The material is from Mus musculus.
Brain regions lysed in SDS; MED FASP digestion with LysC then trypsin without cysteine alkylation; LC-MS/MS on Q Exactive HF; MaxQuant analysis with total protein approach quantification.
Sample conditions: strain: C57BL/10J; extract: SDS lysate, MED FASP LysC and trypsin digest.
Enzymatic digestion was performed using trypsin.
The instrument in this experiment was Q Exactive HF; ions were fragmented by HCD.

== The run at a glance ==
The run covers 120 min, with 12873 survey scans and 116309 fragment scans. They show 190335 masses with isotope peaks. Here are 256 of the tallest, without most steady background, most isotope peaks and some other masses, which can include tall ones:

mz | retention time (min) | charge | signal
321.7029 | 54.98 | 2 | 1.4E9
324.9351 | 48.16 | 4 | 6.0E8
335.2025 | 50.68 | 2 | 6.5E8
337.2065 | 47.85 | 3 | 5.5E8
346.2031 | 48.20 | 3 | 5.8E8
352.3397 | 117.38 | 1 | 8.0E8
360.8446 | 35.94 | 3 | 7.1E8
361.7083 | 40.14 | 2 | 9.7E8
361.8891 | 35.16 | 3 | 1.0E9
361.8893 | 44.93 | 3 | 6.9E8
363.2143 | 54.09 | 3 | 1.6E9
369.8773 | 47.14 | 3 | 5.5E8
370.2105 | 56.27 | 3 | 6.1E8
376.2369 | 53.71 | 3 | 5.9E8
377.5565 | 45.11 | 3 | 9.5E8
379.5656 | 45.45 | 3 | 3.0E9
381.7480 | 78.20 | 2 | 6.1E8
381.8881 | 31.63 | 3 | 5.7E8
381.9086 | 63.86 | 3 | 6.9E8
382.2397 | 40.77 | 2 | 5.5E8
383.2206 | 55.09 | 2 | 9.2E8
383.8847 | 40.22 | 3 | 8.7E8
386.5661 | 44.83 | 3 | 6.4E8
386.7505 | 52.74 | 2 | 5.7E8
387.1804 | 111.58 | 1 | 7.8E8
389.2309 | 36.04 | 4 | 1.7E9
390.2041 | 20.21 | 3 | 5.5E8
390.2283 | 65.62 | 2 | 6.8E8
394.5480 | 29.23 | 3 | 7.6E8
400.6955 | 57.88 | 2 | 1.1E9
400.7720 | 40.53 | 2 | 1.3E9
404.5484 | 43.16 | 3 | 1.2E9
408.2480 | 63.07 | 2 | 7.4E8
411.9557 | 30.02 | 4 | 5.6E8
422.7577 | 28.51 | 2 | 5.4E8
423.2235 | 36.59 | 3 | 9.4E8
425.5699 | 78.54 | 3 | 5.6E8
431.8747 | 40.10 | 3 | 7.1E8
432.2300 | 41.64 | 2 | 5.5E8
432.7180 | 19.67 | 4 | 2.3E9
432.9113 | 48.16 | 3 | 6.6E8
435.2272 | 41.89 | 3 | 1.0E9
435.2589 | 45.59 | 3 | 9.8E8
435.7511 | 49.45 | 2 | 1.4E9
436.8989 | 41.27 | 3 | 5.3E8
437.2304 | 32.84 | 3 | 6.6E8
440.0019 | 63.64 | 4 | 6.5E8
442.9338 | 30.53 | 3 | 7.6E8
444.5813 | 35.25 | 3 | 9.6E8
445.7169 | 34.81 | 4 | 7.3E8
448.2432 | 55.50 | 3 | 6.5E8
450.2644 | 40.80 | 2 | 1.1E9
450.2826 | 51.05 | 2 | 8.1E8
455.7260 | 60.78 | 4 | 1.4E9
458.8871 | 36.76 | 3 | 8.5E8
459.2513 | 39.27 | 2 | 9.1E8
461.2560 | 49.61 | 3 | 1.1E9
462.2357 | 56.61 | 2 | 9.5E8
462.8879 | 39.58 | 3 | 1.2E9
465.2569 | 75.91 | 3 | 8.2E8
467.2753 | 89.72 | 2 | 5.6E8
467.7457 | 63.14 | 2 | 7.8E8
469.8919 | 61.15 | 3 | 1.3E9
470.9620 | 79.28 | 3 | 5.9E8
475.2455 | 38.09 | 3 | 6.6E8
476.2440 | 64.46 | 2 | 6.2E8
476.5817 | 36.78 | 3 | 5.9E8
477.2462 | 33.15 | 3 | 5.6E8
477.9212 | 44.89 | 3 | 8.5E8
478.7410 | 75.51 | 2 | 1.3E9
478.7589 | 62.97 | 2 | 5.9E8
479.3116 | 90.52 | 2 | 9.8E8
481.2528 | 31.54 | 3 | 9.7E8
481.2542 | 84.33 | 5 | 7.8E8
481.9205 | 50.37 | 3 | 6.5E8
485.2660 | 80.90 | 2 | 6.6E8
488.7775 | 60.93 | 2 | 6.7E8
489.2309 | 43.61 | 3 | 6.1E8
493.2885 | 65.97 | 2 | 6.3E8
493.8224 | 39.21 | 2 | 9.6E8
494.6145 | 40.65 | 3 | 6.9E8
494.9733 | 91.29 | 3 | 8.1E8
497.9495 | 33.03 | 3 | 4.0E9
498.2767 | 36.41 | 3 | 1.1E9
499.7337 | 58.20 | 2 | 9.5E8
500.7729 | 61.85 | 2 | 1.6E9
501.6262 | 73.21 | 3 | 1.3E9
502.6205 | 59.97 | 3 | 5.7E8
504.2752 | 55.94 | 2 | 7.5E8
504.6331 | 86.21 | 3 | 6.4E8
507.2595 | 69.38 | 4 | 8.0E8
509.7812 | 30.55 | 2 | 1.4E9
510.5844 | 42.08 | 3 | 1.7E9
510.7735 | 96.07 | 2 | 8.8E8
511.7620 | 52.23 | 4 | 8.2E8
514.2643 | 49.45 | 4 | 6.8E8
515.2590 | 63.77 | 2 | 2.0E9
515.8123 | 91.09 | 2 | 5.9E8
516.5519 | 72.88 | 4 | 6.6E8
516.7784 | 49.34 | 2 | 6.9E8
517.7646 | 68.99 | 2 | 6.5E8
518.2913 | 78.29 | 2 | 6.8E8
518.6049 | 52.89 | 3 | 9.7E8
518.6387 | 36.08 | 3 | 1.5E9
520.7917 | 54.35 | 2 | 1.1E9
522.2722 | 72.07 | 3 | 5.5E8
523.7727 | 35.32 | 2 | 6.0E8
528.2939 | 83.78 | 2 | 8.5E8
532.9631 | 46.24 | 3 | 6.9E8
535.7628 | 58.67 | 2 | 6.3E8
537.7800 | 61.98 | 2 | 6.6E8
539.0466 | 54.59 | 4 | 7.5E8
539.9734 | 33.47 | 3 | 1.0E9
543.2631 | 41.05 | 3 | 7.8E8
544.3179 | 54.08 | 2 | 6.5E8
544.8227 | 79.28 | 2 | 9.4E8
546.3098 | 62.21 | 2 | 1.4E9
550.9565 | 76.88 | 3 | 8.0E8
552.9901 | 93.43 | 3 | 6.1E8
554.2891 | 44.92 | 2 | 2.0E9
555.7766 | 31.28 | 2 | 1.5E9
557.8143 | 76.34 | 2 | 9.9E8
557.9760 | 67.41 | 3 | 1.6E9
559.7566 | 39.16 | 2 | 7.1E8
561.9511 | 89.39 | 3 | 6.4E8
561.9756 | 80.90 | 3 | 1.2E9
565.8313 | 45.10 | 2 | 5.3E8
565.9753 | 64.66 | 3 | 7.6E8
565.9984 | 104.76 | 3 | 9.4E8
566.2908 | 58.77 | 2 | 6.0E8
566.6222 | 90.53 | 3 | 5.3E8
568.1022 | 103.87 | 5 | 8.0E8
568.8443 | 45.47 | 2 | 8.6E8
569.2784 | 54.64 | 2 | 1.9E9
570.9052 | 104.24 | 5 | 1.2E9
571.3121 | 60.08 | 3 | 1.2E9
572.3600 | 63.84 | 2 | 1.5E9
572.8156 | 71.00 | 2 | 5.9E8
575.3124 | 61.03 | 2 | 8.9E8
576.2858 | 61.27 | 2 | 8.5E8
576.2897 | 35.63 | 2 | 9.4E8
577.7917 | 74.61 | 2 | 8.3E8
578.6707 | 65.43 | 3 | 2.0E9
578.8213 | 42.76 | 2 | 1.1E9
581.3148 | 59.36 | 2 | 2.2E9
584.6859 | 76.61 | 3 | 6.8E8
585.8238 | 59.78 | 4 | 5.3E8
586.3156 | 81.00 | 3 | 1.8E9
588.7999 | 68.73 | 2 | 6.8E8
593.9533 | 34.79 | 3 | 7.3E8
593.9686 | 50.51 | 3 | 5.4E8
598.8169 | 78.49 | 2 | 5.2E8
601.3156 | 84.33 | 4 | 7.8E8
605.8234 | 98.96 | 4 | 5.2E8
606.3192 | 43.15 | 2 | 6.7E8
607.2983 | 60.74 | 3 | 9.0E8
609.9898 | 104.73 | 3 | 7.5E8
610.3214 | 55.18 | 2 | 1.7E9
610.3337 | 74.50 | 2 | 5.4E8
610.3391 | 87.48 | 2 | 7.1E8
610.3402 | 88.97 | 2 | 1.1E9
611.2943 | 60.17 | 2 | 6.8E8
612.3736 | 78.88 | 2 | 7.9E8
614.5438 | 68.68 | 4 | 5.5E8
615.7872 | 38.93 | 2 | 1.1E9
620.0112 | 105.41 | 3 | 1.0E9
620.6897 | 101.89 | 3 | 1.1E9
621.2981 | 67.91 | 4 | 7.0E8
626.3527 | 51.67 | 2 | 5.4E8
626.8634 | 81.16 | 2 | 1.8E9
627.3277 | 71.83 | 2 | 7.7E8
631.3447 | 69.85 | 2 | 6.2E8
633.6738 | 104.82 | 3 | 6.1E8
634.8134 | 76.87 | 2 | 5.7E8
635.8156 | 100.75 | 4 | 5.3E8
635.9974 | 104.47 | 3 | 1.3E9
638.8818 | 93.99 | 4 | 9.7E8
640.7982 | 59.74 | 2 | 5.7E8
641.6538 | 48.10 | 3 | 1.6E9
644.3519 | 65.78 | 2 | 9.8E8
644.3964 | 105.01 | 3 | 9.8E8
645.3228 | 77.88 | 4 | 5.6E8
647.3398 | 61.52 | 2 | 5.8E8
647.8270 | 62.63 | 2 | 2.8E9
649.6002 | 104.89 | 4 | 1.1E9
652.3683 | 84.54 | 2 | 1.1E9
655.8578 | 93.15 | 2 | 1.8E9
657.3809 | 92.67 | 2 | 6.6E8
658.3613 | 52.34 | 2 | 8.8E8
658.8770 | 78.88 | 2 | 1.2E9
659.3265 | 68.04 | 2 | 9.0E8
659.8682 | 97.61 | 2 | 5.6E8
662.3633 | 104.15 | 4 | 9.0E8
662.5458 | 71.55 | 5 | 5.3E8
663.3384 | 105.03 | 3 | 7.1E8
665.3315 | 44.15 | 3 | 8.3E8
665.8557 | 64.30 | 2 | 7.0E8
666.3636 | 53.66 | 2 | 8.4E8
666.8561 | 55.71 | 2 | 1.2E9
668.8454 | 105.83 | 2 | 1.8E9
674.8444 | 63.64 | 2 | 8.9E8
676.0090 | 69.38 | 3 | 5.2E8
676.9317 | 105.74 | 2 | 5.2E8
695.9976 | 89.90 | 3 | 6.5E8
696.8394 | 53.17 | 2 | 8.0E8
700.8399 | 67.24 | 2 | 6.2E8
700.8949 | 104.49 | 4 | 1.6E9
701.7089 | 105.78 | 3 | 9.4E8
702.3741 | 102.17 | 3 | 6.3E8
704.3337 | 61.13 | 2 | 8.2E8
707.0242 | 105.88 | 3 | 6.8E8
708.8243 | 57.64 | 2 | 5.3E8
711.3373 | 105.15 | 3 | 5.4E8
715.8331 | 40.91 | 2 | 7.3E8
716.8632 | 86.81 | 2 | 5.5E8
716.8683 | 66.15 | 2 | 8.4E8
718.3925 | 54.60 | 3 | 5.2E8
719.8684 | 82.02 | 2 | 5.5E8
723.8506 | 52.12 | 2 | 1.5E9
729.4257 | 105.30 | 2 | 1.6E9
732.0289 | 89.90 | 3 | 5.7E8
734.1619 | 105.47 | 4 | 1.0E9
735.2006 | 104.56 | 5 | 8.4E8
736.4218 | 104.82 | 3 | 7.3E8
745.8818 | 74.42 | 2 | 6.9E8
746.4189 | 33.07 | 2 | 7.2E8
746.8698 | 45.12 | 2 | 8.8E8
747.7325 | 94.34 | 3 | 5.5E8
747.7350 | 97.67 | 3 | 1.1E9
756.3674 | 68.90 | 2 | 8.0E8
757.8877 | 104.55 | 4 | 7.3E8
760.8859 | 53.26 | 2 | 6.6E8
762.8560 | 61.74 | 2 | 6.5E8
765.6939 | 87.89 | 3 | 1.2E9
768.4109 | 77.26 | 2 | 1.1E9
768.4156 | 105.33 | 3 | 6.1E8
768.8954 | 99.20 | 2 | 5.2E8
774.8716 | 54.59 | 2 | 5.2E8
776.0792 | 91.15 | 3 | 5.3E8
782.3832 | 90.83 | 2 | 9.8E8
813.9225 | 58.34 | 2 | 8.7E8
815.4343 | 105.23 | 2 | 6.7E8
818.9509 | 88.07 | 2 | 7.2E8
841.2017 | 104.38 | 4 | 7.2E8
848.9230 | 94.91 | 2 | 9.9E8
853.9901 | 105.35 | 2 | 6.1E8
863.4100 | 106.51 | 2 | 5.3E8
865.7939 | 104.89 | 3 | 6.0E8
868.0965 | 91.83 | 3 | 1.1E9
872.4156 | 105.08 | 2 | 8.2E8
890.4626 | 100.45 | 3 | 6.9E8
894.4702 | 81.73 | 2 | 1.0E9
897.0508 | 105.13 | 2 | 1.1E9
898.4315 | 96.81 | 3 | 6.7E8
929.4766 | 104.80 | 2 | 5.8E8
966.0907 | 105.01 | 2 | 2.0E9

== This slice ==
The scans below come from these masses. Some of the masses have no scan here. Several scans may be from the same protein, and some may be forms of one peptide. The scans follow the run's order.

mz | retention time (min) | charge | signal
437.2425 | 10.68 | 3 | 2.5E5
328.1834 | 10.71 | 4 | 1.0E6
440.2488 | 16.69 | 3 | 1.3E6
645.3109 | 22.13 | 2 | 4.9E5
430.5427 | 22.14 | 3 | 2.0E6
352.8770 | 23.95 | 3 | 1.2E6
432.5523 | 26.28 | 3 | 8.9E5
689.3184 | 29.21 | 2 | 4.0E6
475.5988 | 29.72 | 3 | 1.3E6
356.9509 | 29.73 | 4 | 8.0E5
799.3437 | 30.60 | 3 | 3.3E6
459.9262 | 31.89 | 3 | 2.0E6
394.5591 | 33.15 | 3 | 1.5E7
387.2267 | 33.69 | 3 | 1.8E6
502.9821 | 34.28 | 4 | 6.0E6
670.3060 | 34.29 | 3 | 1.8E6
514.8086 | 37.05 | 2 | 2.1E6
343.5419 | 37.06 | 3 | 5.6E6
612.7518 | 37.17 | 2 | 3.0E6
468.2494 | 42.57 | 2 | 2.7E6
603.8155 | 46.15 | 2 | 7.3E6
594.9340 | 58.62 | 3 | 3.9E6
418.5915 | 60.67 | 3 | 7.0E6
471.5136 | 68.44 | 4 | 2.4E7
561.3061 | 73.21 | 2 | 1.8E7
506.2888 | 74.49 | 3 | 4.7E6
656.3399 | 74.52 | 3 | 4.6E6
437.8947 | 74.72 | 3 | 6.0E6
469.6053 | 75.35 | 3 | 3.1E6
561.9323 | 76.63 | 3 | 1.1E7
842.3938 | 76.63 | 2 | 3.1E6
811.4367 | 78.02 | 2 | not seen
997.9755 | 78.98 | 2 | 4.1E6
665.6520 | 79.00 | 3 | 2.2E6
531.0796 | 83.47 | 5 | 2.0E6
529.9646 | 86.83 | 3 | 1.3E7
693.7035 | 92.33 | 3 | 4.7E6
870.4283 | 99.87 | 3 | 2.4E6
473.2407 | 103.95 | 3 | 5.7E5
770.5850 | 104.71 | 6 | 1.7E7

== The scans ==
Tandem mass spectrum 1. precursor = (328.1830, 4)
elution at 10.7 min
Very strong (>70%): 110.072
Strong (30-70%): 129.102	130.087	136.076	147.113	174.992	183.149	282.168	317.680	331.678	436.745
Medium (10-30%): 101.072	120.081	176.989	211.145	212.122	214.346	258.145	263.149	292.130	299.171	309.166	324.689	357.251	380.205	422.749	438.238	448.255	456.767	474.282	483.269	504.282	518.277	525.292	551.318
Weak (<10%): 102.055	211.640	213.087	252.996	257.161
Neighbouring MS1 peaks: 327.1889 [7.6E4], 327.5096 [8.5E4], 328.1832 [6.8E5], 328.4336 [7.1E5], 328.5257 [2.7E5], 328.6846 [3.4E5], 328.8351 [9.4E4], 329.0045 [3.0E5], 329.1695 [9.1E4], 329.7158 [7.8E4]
Candidates:
1. PDRRHPLYQK - 90%
Marked peaks:
imm(H)	110.072
b5(2+)	331.678
y1-H2O	129.102
imm(Y)	136.076
y1	147.113
b7(2+)	436.745
y1-NH3	130.087
internal PL-CO	183.149
y3	438.238
y5(2+)	324.689
b4	525.292
y2-NH3	258.145
b4(2+)	263.149
internal YQ	292.130
b8(2+)	518.277
b6(2+)	380.205
internal PL	211.145
y4	551.318
imm(Q)	101.072
b2	213.087
y2-H2O	257.161

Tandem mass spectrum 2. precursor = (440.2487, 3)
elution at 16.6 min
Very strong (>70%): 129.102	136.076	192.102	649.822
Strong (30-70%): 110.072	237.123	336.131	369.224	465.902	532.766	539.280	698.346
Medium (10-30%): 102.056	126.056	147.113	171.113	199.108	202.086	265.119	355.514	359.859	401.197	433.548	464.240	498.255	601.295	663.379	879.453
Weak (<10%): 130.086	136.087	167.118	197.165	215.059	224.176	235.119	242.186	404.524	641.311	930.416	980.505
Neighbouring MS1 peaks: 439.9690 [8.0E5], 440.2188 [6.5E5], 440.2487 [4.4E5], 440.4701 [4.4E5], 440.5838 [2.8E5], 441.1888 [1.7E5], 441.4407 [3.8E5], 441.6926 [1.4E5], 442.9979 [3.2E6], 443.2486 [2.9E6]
Candidates:
1. KLPTSESSVRSK - 90%
Protein: Gap junction gamma-3 protein (Gjc3, Q921C1)
Marked peaks:
y1-H2O	129.102
y10(2+)	539.280
y8	879.453
y6	663.379
y10(3+)	359.859
imm(E)	102.056
y1	147.113
y9	980.505
y1-NH3	130.086
b2	242.186
b2-H2O	224.176

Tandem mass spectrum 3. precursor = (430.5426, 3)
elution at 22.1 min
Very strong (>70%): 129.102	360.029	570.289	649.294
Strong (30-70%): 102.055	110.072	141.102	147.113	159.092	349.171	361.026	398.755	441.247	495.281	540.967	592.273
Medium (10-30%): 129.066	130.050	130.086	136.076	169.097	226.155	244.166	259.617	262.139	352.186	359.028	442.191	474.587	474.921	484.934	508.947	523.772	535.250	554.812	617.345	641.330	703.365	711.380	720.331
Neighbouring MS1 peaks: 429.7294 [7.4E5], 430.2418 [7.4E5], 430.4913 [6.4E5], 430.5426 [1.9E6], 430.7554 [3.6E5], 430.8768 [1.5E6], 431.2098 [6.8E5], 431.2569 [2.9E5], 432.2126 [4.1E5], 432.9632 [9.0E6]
Candidates:
1. KPSAGEAGGWSDK - 99%
Protein: CD99 antigen-like protein 2 (Cd99l2, Q8BIF0)
Marked peaks:
b6	570.289
y6	649.294
y1-H2O	129.102
y3	349.171
y1	147.113
y5	592.273
imm(W)	159.092
b5	441.247
imm(E)	102.055
y4	535.250
y7	720.331
b2	226.155
y1-NH3	130.086
y2	262.139
internal PSAGE	442.191
y4-NH3(2+)	259.617
internal AG	129.066
b7	641.330

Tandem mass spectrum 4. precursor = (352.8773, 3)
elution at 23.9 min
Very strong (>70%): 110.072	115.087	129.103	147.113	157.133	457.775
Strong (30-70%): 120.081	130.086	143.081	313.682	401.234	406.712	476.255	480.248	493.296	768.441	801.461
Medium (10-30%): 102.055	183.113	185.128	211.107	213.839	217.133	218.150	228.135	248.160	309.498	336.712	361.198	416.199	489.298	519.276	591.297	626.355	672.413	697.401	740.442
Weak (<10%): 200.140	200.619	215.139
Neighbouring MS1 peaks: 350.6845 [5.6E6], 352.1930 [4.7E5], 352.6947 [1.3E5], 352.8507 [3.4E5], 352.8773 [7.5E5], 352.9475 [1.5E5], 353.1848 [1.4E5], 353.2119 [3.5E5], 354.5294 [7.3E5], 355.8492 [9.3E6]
Candidates:
1. AALEQRGLAK - 95%
Protein: Apoptotic chromatin condensation inducer in the nucleus (Acin1, Q9JIX8)
Marked peaks:
y1-H2O	129.103
a2	115.087
y8(2+)	457.775
y1	147.113
y1-NH3	130.086
y9(2+)	493.296
y7(2+)	401.234
b2	143.081
y7	801.461
y6(2+)	336.712
y6	672.413
y2	218.150
imm(E)	102.055
y2-H2O	200.140

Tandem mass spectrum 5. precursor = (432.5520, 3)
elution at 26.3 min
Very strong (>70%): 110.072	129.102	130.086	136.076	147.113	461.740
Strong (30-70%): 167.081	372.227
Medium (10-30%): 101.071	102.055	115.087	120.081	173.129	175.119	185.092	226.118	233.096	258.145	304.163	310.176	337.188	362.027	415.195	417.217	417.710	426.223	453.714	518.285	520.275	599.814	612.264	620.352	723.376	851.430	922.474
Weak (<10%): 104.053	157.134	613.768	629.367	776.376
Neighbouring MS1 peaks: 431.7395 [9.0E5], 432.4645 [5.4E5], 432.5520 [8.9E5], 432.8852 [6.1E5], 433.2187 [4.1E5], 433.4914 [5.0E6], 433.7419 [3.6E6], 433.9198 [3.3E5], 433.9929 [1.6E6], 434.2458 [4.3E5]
Candidates:
1. EMIAQQREYK - 99%
Protein: Survival of motor neuron-related-splicing factor 30 (Smndc1, Q8BGT7)
Marked peaks:
y7(2+)	461.740
y1-H2O	129.102
imm(Y)	136.076
y1-NH3	130.086
y1	147.113
y8(2+)	518.285
y6-NH3(2+)	417.710
y6(2+)	426.223
y2	310.176
a1	102.055
y6-H2O(2+)	417.217
y7	922.474
y5	723.376
imm(Q)	101.071
a2	233.096
y6	851.430
imm(M)	104.053

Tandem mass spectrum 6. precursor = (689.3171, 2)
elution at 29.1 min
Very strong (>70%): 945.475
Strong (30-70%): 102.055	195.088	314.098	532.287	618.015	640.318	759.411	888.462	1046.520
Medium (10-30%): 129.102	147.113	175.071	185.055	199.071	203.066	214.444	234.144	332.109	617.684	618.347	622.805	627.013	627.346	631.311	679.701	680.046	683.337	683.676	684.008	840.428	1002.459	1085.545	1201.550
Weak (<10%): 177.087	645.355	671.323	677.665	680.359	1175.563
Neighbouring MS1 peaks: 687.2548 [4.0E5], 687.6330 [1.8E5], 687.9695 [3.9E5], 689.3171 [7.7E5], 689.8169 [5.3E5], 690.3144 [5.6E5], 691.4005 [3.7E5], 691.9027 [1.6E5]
Candidates: no reliable match

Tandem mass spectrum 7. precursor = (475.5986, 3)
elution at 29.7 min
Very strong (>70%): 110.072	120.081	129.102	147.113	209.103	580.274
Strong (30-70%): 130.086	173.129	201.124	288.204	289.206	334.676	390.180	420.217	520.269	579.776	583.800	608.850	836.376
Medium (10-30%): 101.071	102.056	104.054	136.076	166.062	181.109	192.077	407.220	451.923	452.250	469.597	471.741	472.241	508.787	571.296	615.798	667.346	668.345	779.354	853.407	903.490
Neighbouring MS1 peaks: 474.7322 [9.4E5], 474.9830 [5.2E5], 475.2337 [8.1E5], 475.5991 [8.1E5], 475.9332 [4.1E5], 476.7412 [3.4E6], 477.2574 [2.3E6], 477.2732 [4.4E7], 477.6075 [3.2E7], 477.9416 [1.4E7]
Candidates:
1. AHSLLCQQRIQK - 90%
Protein: 7-methylguanosine phosphate-specific 5'-nucleotidase (Nt5c3b, Q3UFY7)
Marked peaks:
y1-H2O	129.102
b2	209.103
imm(H)	110.072
y1	147.113
y1-NH3	130.086
y10(2+)	608.850
y7	903.490
imm(Q)	101.071
a2	181.109
y7(2+)	452.250
precursor-H2O(3+)	469.597
y11(3+)	451.923
y8(2+)	508.787

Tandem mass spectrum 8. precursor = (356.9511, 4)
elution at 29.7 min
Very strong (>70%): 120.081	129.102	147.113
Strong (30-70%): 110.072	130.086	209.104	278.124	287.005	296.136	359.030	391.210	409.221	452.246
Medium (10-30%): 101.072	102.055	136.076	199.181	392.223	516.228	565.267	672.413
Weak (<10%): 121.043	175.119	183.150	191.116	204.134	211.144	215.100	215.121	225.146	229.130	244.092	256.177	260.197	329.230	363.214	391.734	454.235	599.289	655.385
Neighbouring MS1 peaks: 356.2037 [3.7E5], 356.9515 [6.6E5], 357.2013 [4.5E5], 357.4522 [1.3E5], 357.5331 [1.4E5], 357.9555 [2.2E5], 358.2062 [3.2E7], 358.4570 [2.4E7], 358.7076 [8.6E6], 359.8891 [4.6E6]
The same neutral mass as scan 7, at another charge and at about the same time. The peaks in common include that scan's b2, y1 and y7(2+).
Candidates:
1. AHSLLCQQRIQK - 99%
Protein: 7-methylguanosine phosphate-specific 5'-nucleotidase (Nt5c3b, Q3UFY7)
Marked peaks:
y1-H2O	129.102
y1	147.113
y7(2+)	452.246
imm(H)	110.072
b2	209.104
b4-H2O	391.210
b3-H2O	278.124
b4	409.221
y1-NH3	130.086
b3	296.136
y5	672.413
imm(Q)	101.072
y5-NH3	655.385

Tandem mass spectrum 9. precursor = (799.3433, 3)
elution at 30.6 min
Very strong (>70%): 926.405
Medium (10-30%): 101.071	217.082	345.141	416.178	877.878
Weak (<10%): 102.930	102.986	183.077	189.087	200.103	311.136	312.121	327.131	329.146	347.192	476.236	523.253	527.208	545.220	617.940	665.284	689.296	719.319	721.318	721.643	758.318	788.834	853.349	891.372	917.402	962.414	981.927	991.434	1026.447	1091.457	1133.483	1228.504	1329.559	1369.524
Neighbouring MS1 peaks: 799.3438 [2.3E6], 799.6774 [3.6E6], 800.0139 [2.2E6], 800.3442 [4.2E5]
Candidates: unassigned

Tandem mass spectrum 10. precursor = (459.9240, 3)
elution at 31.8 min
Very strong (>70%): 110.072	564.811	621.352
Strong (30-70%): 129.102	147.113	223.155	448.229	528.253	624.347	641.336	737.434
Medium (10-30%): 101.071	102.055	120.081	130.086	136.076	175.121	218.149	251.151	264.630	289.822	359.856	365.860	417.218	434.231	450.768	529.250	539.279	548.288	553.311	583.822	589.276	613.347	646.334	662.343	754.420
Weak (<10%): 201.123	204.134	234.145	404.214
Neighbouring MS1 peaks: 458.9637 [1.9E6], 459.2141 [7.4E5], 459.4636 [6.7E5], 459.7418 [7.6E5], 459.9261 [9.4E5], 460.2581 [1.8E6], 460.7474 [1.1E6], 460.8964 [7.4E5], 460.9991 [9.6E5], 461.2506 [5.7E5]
Candidates:
1. DRQQLLAYRSK - 99%
Protein: Spermatogenesis-defective protein 39 homolog (Vipas39, Q8BGQ1)
Marked peaks:
y5	624.347
y1-H2O	129.102
b4	528.253
y1	147.113
b5	641.336
y6	737.434
y1-NH3	130.086
imm(Q)	101.071
imm(Y)	136.076
y4	553.311
b4(2+)	264.630
b6	754.420
y2	234.145

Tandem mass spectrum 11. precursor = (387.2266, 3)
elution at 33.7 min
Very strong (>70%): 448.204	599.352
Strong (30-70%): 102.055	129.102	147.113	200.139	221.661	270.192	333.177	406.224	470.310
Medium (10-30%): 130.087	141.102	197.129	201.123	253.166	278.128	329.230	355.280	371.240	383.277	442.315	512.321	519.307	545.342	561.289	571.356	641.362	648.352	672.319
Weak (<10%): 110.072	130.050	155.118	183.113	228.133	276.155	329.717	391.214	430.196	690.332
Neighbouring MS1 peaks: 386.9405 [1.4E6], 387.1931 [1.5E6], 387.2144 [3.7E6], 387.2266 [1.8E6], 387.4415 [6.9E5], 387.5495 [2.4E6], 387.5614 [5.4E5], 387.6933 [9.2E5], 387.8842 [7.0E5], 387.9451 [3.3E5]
Candidates:
1. RIIEEICRK - 99%
Protein: E3 ubiquitin-protein ligase UBR3 (Ubr3, Q5U430)
Marked peaks:
imm(E)	102.055
y1	147.113
y1-H2O	129.102
b2	270.192
y3	406.224
b3	383.277
y1-NH3	130.087
b4	512.321
y4	519.307
b5	641.362
y5	648.352
b2-NH3	253.166
a3	355.280

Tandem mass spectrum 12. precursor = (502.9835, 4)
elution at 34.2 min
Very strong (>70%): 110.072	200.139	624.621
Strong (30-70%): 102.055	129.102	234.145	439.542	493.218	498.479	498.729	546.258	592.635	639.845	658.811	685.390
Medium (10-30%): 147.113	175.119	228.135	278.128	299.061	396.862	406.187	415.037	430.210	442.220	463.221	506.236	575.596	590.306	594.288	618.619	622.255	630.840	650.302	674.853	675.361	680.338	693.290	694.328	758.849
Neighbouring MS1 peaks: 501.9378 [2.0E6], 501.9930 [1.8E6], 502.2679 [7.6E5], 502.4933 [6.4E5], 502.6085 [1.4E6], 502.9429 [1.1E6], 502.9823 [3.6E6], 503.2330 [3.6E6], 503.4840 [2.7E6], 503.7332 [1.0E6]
Candidates:
1. HFSTRRSWEEAESQCR - 99%
Protein: Brevican core protein (Bcan, Q61361)
Marked peaks:
imm(H)	110.072
y15(3+)	624.621
precursor-NH3(4+)	498.729
y4	493.218
precursor-H2O(4+)	498.479
b10(3+)	439.542
imm(E)	102.055
b10(2+)	658.811
b11(2+)	694.328
y5	622.255
b12(3+)	506.236
b11(3+)	463.221
b12(2+)	758.849
y3	406.187
y14(3+)	575.596
b10-NH3(2+)	650.302
b9(2+)	594.288
y1	175.119
y2	278.128

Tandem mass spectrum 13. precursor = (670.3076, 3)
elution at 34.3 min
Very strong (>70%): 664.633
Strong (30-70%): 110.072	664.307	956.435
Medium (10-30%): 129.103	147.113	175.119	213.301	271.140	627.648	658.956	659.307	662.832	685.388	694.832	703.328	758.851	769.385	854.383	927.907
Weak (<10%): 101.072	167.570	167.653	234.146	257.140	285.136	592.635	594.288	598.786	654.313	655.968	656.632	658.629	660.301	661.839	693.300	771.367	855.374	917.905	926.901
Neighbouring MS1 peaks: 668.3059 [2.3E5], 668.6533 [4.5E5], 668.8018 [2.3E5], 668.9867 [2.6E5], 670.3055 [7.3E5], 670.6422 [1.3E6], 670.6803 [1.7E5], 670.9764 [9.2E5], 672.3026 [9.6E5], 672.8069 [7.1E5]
Same neutral mass as scan 12, in a different charge state and at about the same time. Shared peaks include scan 12's b9(2+), b12(2+) and y1.
Candidates:
1. HFSTRRSWEEAESQCR - 90%
Protein: Brevican core protein (Bcan, Q61361)
Marked peaks:
precursor-NH3(3+)	664.633
precursor-H2O(3+)	664.307
imm(H)	110.072
y14-NH3(2+)	854.383
y15-NH3(2+)	927.907
b12(2+)	758.851
y1	175.119
imm(Q)	101.072
b9(2+)	594.288
b15(2+)	917.905
y6	693.300
a2	257.140
b2	285.136

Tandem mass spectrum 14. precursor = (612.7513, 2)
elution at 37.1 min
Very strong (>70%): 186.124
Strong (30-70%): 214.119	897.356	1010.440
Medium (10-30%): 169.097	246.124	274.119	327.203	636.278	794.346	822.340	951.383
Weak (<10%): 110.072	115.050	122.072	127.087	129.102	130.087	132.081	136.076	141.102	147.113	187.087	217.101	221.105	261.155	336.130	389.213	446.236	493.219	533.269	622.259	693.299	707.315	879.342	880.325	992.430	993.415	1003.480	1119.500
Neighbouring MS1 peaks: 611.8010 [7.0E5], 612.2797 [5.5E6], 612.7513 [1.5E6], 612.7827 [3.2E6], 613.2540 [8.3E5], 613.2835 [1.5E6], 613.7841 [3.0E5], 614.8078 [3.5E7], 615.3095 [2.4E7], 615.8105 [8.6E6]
Candidates:
1. SWEEAESQCR - 90%
Protein: Brevican core protein (Bcan, Q61361)
Marked peaks:
y8	951.383
a2	246.124
b2	274.119
y7	822.340
y6	693.299
y4	493.219
y5	622.259
Apparently also in the isolation window: NVLCSACSGQGGK, 2+, precursor 612.28. Ions: y1 147.113, b2 214.119, y3 261.155, b3 327.203, y4 389.213, y5 446.236, y6 533.269, y7 636.278, y8 707.315, y9 794.346, y10 897.356, y11 1010.440

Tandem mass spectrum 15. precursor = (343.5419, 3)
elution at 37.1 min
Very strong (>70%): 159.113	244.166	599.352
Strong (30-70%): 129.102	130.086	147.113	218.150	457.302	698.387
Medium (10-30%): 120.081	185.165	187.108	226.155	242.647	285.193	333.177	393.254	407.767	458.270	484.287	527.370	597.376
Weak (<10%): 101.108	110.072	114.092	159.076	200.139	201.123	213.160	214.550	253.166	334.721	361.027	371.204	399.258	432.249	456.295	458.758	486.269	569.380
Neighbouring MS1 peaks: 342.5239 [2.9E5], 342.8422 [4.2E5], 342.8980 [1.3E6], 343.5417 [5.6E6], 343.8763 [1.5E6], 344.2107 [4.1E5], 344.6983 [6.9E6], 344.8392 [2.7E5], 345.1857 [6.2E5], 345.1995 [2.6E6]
Candidates:
1. LVRDIVDAK - 99%
Protein: AN1-type zinc finger protein 1 (Zfand1, Q8BFR6)
Marked peaks:
y1-H2O	129.102
y1	147.113
y2	218.150
y1-NH3	130.086
b4	484.287
a2	185.165
b5	597.376
b4(2+)	242.647
y3	333.177
y8(2+)	458.270
y2-NH3	201.123
a5	569.380
y4	432.249
y2-H2O	200.139
internal VRD	371.204
imm(K)	101.108
a4	456.295
b2	213.160

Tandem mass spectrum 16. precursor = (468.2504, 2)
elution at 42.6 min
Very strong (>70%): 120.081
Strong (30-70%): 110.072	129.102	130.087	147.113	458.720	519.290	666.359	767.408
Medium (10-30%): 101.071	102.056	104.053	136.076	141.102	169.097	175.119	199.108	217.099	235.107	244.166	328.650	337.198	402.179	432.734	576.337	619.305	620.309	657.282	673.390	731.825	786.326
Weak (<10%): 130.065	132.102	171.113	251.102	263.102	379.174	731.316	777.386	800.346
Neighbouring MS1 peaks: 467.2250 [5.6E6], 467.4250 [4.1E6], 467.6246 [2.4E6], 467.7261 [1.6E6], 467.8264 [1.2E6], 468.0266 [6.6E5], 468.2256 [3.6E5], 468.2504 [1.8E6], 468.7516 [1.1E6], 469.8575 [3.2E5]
Candidates:
1. APTFSASVR - 99%
Protein: Apoptotic chromatin condensation inducer in the nucleus (Acin1, Q9JIX8)
Marked peaks:
imm(F)	120.081
y7	767.408
y6	666.359
y5	519.290
a2	141.102
y8(2+)	432.734
b2	169.097
y1	175.119

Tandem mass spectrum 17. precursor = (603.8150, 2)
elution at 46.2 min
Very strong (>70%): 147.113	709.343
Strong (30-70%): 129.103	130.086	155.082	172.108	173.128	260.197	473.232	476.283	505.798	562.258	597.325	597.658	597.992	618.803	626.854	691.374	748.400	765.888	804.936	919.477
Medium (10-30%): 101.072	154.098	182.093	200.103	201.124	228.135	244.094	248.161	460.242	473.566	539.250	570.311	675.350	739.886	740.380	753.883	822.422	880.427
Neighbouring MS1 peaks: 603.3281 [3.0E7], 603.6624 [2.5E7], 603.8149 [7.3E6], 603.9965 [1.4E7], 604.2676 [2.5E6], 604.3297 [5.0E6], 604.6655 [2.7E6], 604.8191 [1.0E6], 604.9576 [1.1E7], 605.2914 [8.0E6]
Candidates:
1. SLSPLSGTTDTK - 99%
Protein: Apoptotic chromatin condensation inducer in the nucleus (Acin1, Q9JIX8)
Marked peaks:
y7	709.343
y1	147.113
y1-H2O	129.103
y1-NH3	130.086
a2	173.128
y9	919.477
b2	201.124
y8	822.422
y9(2+)	460.242
y2	248.161

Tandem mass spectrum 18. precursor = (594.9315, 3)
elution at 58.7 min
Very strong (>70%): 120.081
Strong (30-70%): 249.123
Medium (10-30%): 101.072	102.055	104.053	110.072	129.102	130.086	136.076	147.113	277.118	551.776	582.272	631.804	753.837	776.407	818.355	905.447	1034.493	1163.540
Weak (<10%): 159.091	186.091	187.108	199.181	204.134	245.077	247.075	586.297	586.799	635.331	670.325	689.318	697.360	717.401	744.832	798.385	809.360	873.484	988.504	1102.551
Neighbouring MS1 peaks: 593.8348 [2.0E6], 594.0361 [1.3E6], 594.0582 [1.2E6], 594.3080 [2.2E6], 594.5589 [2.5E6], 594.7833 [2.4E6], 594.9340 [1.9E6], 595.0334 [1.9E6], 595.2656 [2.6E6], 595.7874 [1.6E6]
Candidates:
1. FEEDVEEETERWGK - 99%
Protein: Anion exchange protein 3 (Slc4a3, P16283) (or a close relative)
Marked peaks:
imm(F)	120.081
a2	249.123
y12(2+)	753.837
y1	147.113
y1-H2O	129.102
b2	277.118
imm(E)	102.055
y1-NH3	130.086
y8	1034.493
y9	1163.540
y6	776.407
y13(2+)	818.355
y9(2+)	582.272
y10(2+)	631.804
y7	905.447
y11(2+)	689.318
internal ED	245.077
y12-H2O(2+)	744.832
y13-H2O(2+)	809.360
imm(W)	159.091
y2-NH3	187.108
y2	204.134

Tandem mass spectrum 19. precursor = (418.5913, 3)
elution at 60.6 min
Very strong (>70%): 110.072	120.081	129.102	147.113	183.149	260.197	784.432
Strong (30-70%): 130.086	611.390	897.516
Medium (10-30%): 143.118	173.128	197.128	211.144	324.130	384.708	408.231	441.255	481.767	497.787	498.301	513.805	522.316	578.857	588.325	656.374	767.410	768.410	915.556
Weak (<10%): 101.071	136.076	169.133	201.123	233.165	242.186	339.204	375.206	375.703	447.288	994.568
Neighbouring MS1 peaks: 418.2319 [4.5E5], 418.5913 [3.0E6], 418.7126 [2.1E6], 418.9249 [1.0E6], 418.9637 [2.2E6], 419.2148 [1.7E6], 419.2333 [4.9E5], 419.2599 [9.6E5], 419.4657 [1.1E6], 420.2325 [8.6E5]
Candidates:
1. PLQALRVTDLK - 99%
Protein: Apoptotic chromatin condensation inducer in the nucleus (Acin1, Q9JIX8)
Marked peaks:
y1	147.113
y1-H2O	129.102
a2	183.149
y2	260.197
y1-NH3	130.086
b2	211.144
y10(2+)	578.857
y9(2+)	522.316
b9(2+)	497.787
y8	915.556
y9-NH3(2+)	513.805
imm(Q)	101.071
b9	994.568
y2-H2O	242.186
b3	339.204

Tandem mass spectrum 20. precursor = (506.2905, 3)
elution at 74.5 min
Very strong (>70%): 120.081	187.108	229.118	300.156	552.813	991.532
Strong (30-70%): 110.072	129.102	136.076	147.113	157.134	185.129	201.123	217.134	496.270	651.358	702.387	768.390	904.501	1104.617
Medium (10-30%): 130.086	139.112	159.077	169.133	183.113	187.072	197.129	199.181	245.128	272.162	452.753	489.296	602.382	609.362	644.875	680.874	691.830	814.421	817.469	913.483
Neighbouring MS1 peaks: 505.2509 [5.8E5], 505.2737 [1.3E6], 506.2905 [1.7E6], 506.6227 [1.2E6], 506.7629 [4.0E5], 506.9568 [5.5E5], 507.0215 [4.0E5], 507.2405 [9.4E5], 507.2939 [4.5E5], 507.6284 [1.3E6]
Candidates:
1. IDAILSSSQIRWK - 99%
Protein: Spermatogenesis-defective protein 39 homolog (Vipas39, Q8BGQ1)
Marked peaks:
y8	991.532
y9(2+)	552.813
b2	229.118
b3	300.156
a2	201.123
y9	1104.617
y1	147.113
internal AI-CO	157.134
y1-H2O	129.102
y7	904.501
y8(2+)	496.270
y12(2+)	702.387
internal AI	185.129
y1-NH3	130.086
y6	817.469
y11(2+)	644.875
internal DA	187.072
internal DA-CO	159.077
y7(2+)	452.753
y4	602.382
y3	489.296
a3	272.162

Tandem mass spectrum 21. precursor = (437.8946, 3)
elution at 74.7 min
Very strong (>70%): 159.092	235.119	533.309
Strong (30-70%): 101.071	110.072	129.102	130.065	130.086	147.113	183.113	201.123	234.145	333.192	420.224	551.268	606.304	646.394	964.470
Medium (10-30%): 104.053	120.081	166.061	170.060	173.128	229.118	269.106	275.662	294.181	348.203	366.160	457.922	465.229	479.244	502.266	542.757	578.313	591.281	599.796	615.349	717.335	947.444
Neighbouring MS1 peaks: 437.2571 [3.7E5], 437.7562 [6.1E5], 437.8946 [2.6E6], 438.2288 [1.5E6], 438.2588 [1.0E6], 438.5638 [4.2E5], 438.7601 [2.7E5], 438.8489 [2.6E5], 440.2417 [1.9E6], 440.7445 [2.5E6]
Candidates:
1. LPHMVQWWSK - 99%
Protein: 7-methylguanosine phosphate-specific 5'-nucleotidase (Nt5c3b, Q3UFY7)
Marked peaks:
imm(W)	159.092
internal PH	235.119
y2	234.145
y1	147.113
y1-H2O	129.102
y3	420.224
y4	606.304
y8(2+)	551.268
imm(H)	110.072
y7	964.470
y1-NH3	130.086
imm(Q)	101.071
y9(2+)	599.796
b4	479.244
y9-NH3(2+)	591.281
y5-NH3	717.335
b3	348.203
internal HM	269.106
b5	578.313
internal PHM	366.160
internal PHMV	465.229
y7-NH3	947.444
y8-NH3(2+)	542.757
imm(M)	104.053

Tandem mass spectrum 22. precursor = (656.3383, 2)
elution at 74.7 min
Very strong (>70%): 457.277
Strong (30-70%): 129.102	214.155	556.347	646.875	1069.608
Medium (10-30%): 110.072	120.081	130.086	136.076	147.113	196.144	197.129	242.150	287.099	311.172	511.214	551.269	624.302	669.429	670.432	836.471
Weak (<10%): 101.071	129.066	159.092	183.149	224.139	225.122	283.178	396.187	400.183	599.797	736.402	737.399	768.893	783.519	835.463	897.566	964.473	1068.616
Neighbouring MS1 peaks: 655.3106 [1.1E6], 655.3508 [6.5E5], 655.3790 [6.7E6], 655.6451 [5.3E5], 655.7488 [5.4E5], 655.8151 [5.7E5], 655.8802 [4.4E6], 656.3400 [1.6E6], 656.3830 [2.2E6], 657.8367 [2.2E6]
Same neutral mass as scan 21, at another charge and at about the same time. The peaks in common include that scan's y1, y7, y8(2+) and y9(2+).
Candidates:
1. LPHMVQWWSK - 90%
Protein: 7-methylguanosine phosphate-specific 5'-nucleotidase (Nt5c3b, Q3UFY7)
Marked peaks:
y1-H2O	129.102
y1	147.113
imm(H)	110.072
y1-NH3	130.086
y8(2+)	551.269
imm(Q)	101.071
a2	183.149
y7	964.473
imm(W)	159.092
y9(2+)	599.797

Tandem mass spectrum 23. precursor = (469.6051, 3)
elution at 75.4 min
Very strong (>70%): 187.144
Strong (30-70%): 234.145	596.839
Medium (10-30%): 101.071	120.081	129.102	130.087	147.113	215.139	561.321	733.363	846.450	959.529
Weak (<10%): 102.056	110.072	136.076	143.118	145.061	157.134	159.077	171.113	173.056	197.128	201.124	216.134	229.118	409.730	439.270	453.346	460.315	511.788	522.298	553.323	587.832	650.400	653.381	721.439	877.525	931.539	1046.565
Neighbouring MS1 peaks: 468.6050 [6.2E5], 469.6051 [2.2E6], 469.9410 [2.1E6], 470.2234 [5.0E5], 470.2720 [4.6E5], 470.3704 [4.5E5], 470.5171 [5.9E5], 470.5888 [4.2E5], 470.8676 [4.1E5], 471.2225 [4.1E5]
Candidates:
1. TLAVSRFGDLISK - 99%
Protein: Anion exchange protein 3 (Slc4a3, P16283)
Marked peaks:
a2	187.144
y11(2+)	596.839
y2	234.145
y1-H2O	129.102
y1	147.113
b2	215.139
imm(F)	120.081
y1-NH3	130.087
y10(2+)	561.321
internal AV-CO	143.118
internal IS	201.124
y2-H2O	216.134
y4	460.315
y12(2+)	653.381
b2-H2O	197.128
y9(2+)	511.788
internal GD-CO	145.061
internal DL	229.118
internal AV	171.113
internal GD	173.056
y11-H2O(2+)	587.832

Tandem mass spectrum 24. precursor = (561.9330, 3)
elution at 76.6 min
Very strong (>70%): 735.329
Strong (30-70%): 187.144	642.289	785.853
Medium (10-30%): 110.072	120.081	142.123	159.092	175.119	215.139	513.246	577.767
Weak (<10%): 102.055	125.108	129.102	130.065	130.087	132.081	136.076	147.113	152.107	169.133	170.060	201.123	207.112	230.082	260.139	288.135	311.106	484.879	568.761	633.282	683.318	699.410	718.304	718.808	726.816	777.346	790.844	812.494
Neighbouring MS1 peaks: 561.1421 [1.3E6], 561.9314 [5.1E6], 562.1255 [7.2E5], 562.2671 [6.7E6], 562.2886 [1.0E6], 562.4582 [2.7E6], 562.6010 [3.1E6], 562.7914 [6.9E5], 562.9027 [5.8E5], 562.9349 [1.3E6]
Candidates:
1. LTWEEARDYCLER - 99%
Protein: Brevican core protein (Bcan, Q61361)
Marked peaks:
y11(2+)	735.329
y12(2+)	785.853
y10(2+)	642.289
a2	187.144
imm(W)	159.092
y8(2+)	513.246
y1	175.119
y9(2+)	577.767
b2	215.139
imm(Y)	136.076
y5	683.318
internal TW-CO	260.139
y10-H2O(2+)	633.282
internal TW	288.135
y12-NH3(2+)	777.346
imm(E)	102.055
y11-NH3(2+)	726.816
y9-H2O(2+)	568.761

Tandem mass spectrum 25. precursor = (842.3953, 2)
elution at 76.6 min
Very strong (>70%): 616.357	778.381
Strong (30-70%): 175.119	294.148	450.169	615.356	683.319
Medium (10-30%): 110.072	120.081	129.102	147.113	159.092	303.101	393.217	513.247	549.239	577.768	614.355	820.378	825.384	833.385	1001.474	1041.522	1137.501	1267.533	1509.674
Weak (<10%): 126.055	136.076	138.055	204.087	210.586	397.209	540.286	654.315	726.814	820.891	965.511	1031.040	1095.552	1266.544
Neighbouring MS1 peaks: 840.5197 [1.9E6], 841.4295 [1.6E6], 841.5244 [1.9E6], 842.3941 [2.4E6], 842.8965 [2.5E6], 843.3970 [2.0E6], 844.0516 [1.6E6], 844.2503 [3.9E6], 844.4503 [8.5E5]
Same neutral mass as scan 24, in a different charge state and at about the same time. Shared peaks include that scan's y1, y5, y8(2+) and y9(2+).
Candidates:
1. LTWEEARDYCLER - 90%
Protein: Brevican core protein (Bcan, Q61361)
Marked peaks:
y1	175.119
y5	683.319
precursor-H2O(2+)	833.385
b8	1001.474
imm(W)	159.092
y8(2+)	513.247
b12	1509.674
y9(2+)	577.768
y9-NH3	1137.501
y10-NH3	1266.544
imm(Y)	136.076
y11-NH3(2+)	726.814

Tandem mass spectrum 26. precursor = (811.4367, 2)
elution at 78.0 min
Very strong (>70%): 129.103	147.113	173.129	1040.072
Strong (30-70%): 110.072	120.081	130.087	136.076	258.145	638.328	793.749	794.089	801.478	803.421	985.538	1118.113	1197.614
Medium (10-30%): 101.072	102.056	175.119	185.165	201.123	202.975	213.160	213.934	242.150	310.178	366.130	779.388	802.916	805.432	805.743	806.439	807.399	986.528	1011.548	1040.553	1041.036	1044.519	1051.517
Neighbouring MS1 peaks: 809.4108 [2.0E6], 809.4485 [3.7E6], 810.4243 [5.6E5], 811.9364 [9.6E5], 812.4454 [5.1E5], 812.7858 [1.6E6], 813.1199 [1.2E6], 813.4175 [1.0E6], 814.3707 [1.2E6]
Candidates: no reliable match

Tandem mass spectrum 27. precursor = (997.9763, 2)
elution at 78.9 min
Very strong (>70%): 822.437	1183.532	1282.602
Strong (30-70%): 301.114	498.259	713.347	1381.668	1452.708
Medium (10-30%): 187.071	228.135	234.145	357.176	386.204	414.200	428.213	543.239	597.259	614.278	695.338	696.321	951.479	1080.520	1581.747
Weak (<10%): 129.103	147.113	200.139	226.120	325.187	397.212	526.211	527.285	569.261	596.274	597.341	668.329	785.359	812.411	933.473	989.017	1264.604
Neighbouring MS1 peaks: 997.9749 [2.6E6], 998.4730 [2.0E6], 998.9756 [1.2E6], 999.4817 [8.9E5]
Candidates:
1. GENLEAVVCEEPQVTYSK - 99%
Protein: CD99 antigen-like protein 2 (Cd99l2, Q8BIF0)
Marked peaks:
y11	1282.602
y10	1183.532
y7	822.437
b3	301.114
y12	1381.668
y13	1452.708
y4	498.259
b7	713.347
y8	951.479
b6	614.278
b7-NH3	696.321
b4	414.200
y9	1080.520
y14	1581.747
a4	386.204
internal NL	228.135
internal ENL	357.176
b2	187.071
y2	234.145
b7-H2O	695.338
internal NLEA	428.213
b5	543.239
y3	397.212
internal PQV	325.187
b5-NH3	526.211
b8	812.411
internal NL-CO	200.139
y8-H2O	933.473
y1-H2O	129.103
y1	147.113
b6-H2O	596.274
internal PQ	226.120

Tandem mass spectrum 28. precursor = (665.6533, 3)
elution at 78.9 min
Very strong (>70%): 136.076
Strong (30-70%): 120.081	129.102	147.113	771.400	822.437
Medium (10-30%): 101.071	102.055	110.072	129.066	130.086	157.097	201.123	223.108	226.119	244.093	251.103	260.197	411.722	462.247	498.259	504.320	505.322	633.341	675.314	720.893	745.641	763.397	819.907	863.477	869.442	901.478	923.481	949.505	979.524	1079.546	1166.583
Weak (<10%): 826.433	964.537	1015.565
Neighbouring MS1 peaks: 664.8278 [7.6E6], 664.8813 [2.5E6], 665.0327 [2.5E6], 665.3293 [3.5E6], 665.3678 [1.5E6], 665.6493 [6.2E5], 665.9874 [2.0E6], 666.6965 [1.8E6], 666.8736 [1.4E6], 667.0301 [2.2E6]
Same neutral mass as scan 27, at another charge and at about the same time. The peaks in common include that scan's y1, y4 and y7.
Candidates:
1. GENLEAVVCEEPQVTYSK - 60%
Protein: CD99 antigen-like protein 2 (Cd99l2, Q8BIF0), if the peptide is right
Marked peaks:
imm(Y)	136.076
y1	147.113
y1-H2O	129.102
y7	822.437
y1-NH3	130.086
imm(Q)	101.071
imm(E)	102.055
y7(2+)	411.722
y4	498.259

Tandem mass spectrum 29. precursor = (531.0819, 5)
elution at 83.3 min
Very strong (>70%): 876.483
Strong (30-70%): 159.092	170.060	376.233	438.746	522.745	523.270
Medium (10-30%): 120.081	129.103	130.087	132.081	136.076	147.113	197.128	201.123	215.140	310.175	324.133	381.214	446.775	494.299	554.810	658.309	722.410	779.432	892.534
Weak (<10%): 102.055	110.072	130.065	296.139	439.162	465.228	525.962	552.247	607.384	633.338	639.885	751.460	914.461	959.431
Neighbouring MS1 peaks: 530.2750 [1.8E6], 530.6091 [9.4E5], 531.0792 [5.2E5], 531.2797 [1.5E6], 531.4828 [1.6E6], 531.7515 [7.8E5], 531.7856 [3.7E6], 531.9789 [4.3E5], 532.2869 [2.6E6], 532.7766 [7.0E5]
Candidates:
1. ELTELFHHYYPIEIDPHRTIK - 60%
Protein: 7-methylguanosine phosphate-specific 5'-nucleotidase (Nt5c3b, Q3UFY7), if the peptide is right
Marked peaks:
y6(2+)	376.233
imm(Y)	136.076
y1	147.113
y1-H2O	129.103
b10-H2O(2+)	658.309
imm(F)	120.081
y1-NH3	130.087
y9(2+)	554.810
a2	215.140
a1	102.055
y6	751.460
imm(H)	110.072
Apparently also in the isolation window: WPGDILAYK, 2+, precursor 531.79. Ions: y2 310.175, y3 381.214, y4 494.299, y5 607.384, y6 722.410, y7 779.432, y8 876.483

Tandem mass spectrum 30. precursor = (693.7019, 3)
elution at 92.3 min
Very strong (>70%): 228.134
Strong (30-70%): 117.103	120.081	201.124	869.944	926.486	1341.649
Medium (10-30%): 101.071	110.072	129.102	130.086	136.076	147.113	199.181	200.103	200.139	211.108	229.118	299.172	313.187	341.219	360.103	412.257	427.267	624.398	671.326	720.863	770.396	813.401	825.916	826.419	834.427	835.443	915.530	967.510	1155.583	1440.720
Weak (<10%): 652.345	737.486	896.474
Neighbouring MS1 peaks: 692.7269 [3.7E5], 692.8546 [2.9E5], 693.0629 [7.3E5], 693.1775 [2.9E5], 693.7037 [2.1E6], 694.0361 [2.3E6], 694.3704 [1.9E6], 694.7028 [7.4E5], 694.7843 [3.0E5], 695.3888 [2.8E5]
Candidates:
1. VQIAQVVGESTAMLREGYK - 99%
Protein: 7-methylguanosine phosphate-specific 5'-nucleotidase (Nt5c3b, Q3UFY7)
Marked peaks:
b2	228.134
y17(2+)	926.486
y16(2+)	869.944
y12	1341.649
y13(2+)	720.863
b2-NH3	211.108
y1	147.113
y1-H2O	129.102
internal QIA	313.187
internal AQ	200.103
y14(2+)	770.396
y13	1440.720
imm(Y)	136.076
imm(Q)	101.071
y10	1155.583
y12(2+)	671.326
internal AQV	299.172
y15(2+)	834.427
y15-NH3(2+) M+1	826.419
b4	412.257
b3	341.219
y1-NH3	130.086
y15-NH3(2+)	825.916
a2	200.139
y8	967.510
y5	652.345
y7	896.474

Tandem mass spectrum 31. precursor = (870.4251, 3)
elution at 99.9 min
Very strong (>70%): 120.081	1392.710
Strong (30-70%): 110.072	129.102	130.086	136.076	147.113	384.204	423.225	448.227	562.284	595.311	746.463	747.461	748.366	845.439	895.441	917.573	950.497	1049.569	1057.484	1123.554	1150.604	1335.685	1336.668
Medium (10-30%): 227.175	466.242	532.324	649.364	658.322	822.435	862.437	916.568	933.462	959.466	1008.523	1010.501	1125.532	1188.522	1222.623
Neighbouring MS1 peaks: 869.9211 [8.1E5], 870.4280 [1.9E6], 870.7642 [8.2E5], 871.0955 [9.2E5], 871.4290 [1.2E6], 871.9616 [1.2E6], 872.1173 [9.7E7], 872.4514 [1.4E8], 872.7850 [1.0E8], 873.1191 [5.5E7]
Candidates:
1. VFHPNIHIVSNYMDFSEDGFLK - 60%
Protein: 7-methylguanosine phosphate-specific 5'-nucleotidase (Nt5c3b, Q3UFY7), if the peptide is right
Marked peaks:
imm(F)	120.081
imm(H)	110.072
y1	147.113
imm(Y)	136.076
b7(2+)	423.225
y5-NH3	562.284
b3	384.204
y1-H2O	129.102
b7	845.439
y9	1057.484
y1-NH3	130.086
y10	1188.522

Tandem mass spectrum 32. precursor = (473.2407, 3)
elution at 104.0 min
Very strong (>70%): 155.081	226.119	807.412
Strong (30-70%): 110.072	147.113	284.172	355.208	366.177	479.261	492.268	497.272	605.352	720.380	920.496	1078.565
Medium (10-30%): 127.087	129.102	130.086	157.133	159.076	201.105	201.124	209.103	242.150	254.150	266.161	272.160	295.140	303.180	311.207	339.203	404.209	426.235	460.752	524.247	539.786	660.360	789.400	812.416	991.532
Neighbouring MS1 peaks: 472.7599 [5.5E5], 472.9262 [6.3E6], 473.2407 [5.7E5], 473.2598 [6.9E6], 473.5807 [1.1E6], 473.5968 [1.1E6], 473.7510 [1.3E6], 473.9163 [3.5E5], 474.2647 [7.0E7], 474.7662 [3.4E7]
Candidates: not identified

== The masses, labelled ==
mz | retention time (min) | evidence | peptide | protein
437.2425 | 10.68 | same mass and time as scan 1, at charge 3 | PDRRHPLYQK | -
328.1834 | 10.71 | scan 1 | PDRRHPLYQK | -
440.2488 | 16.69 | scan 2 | KLPTSESSVRSK | Gjc3
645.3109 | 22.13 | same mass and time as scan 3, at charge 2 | KPSAGEAGGWSDK | Cd99l2
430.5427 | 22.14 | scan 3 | KPSAGEAGGWSDK | Cd99l2
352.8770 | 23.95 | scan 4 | AALEQRGLAK | Acin1
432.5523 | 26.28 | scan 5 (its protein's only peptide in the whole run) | EMIAQQREYK | Smndc1 (rests on one peptide)
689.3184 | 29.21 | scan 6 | no label | -
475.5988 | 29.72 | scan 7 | AHSLLCQQRIQK | Nt5c3b
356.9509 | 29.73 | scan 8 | AHSLLCQQRIQK | Nt5c3b
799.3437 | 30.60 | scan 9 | no label | -
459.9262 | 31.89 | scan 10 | DRQQLLAYRSK | Vipas39
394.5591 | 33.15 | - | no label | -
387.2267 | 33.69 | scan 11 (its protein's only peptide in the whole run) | RIIEEICRK | Ubr3 (rests on one peptide)
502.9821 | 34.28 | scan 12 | HFSTRRSWEEAESQCR | Bcan
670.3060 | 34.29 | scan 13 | HFSTRRSWEEAESQCR | Bcan
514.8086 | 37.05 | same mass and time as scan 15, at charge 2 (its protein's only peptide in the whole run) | LVRDIVDAK | Zfand1 (rests on one peptide)
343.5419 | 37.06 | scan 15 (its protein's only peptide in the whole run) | LVRDIVDAK | Zfand1 (rests on one peptide)
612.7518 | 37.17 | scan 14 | SWEEAESQCR | Bcan
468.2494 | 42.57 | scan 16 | APTFSASVR | Acin1
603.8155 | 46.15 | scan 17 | SLSPLSGTTDTK | Acin1
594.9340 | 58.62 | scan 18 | FEEDVEEETERWGK | Slc4a3 (or a close relative)
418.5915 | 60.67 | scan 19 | PLQALRVTDLK | Acin1
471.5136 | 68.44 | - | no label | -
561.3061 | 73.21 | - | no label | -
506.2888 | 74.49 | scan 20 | IDAILSSSQIRWK | Vipas39
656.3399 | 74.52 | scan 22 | LPHMVQWWSK | Nt5c3b
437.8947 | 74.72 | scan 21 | LPHMVQWWSK | Nt5c3b
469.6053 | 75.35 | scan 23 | TLAVSRFGDLISK | Slc4a3
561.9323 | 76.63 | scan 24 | LTWEEARDYCLER | Bcan
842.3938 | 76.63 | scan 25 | LTWEEARDYCLER | Bcan
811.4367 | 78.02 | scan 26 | no label | -
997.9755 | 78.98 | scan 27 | GENLEAVVCEEPQVTYSK | Cd99l2
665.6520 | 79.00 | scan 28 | GENLEAVVCEEPQVTYSK (uncertain) | Cd99l2, if the peptide is right
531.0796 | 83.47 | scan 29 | ELTELFHHYYPIEIDPHRTIK (uncertain) | Nt5c3b, if the peptide is right
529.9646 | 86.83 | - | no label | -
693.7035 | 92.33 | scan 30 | VQIAQVVGESTAMLREGYK | Nt5c3b
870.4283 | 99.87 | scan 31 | VFHPNIHIVSNYMDFSEDGFLK (uncertain) | Nt5c3b, if the peptide is right
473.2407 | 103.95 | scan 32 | no label | -
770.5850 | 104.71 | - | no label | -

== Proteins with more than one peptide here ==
- Scans 3 and 27: 2 peptides of CD99 antigen-like protein 2 (Cd99l2, Q8BIF0). These scans cover residues 112-124 and 204-221 of its 237 residues. Scan 28 may belong here too.
- Scans 4, 16, 17 and 19: 4 peptides of Apoptotic chromatin condensation inducer in the nucleus (Acin1, Q9JIX8). These scans cover residues 71-91, 477-488 and 697-705 of its 1338 residues.
- Scans 7, 8, 21, 22 and 30: 3 peptides of 7-methylguanosine phosphate-specific 5'-nucleotidase (Nt5c3b, Q3UFY7). These scans cover residues 99-139 of its 300 residues. Scans 29 and 31 may belong here too.
- Scans 10 and 20: 2 peptides of Spermatogenesis-defective protein 39 homolog (Vipas39, Q8BGQ1). These scans cover residues 457-467 and 478-490 of its 491 residues.
- Scans 12, 13, 14, 24 and 25: 3 peptides of Brevican core protein (Bcan, Q61361). These scans cover residues 267-279 and 678-693 of its 883 residues.
- Scans 18 and 23: 2 peptides of Anion exchange protein 3 (Slc4a3, P16283). These scans cover residues 41-53 and 346-359 of its 1227 residues. 1 of the peptides could also come from a close relative.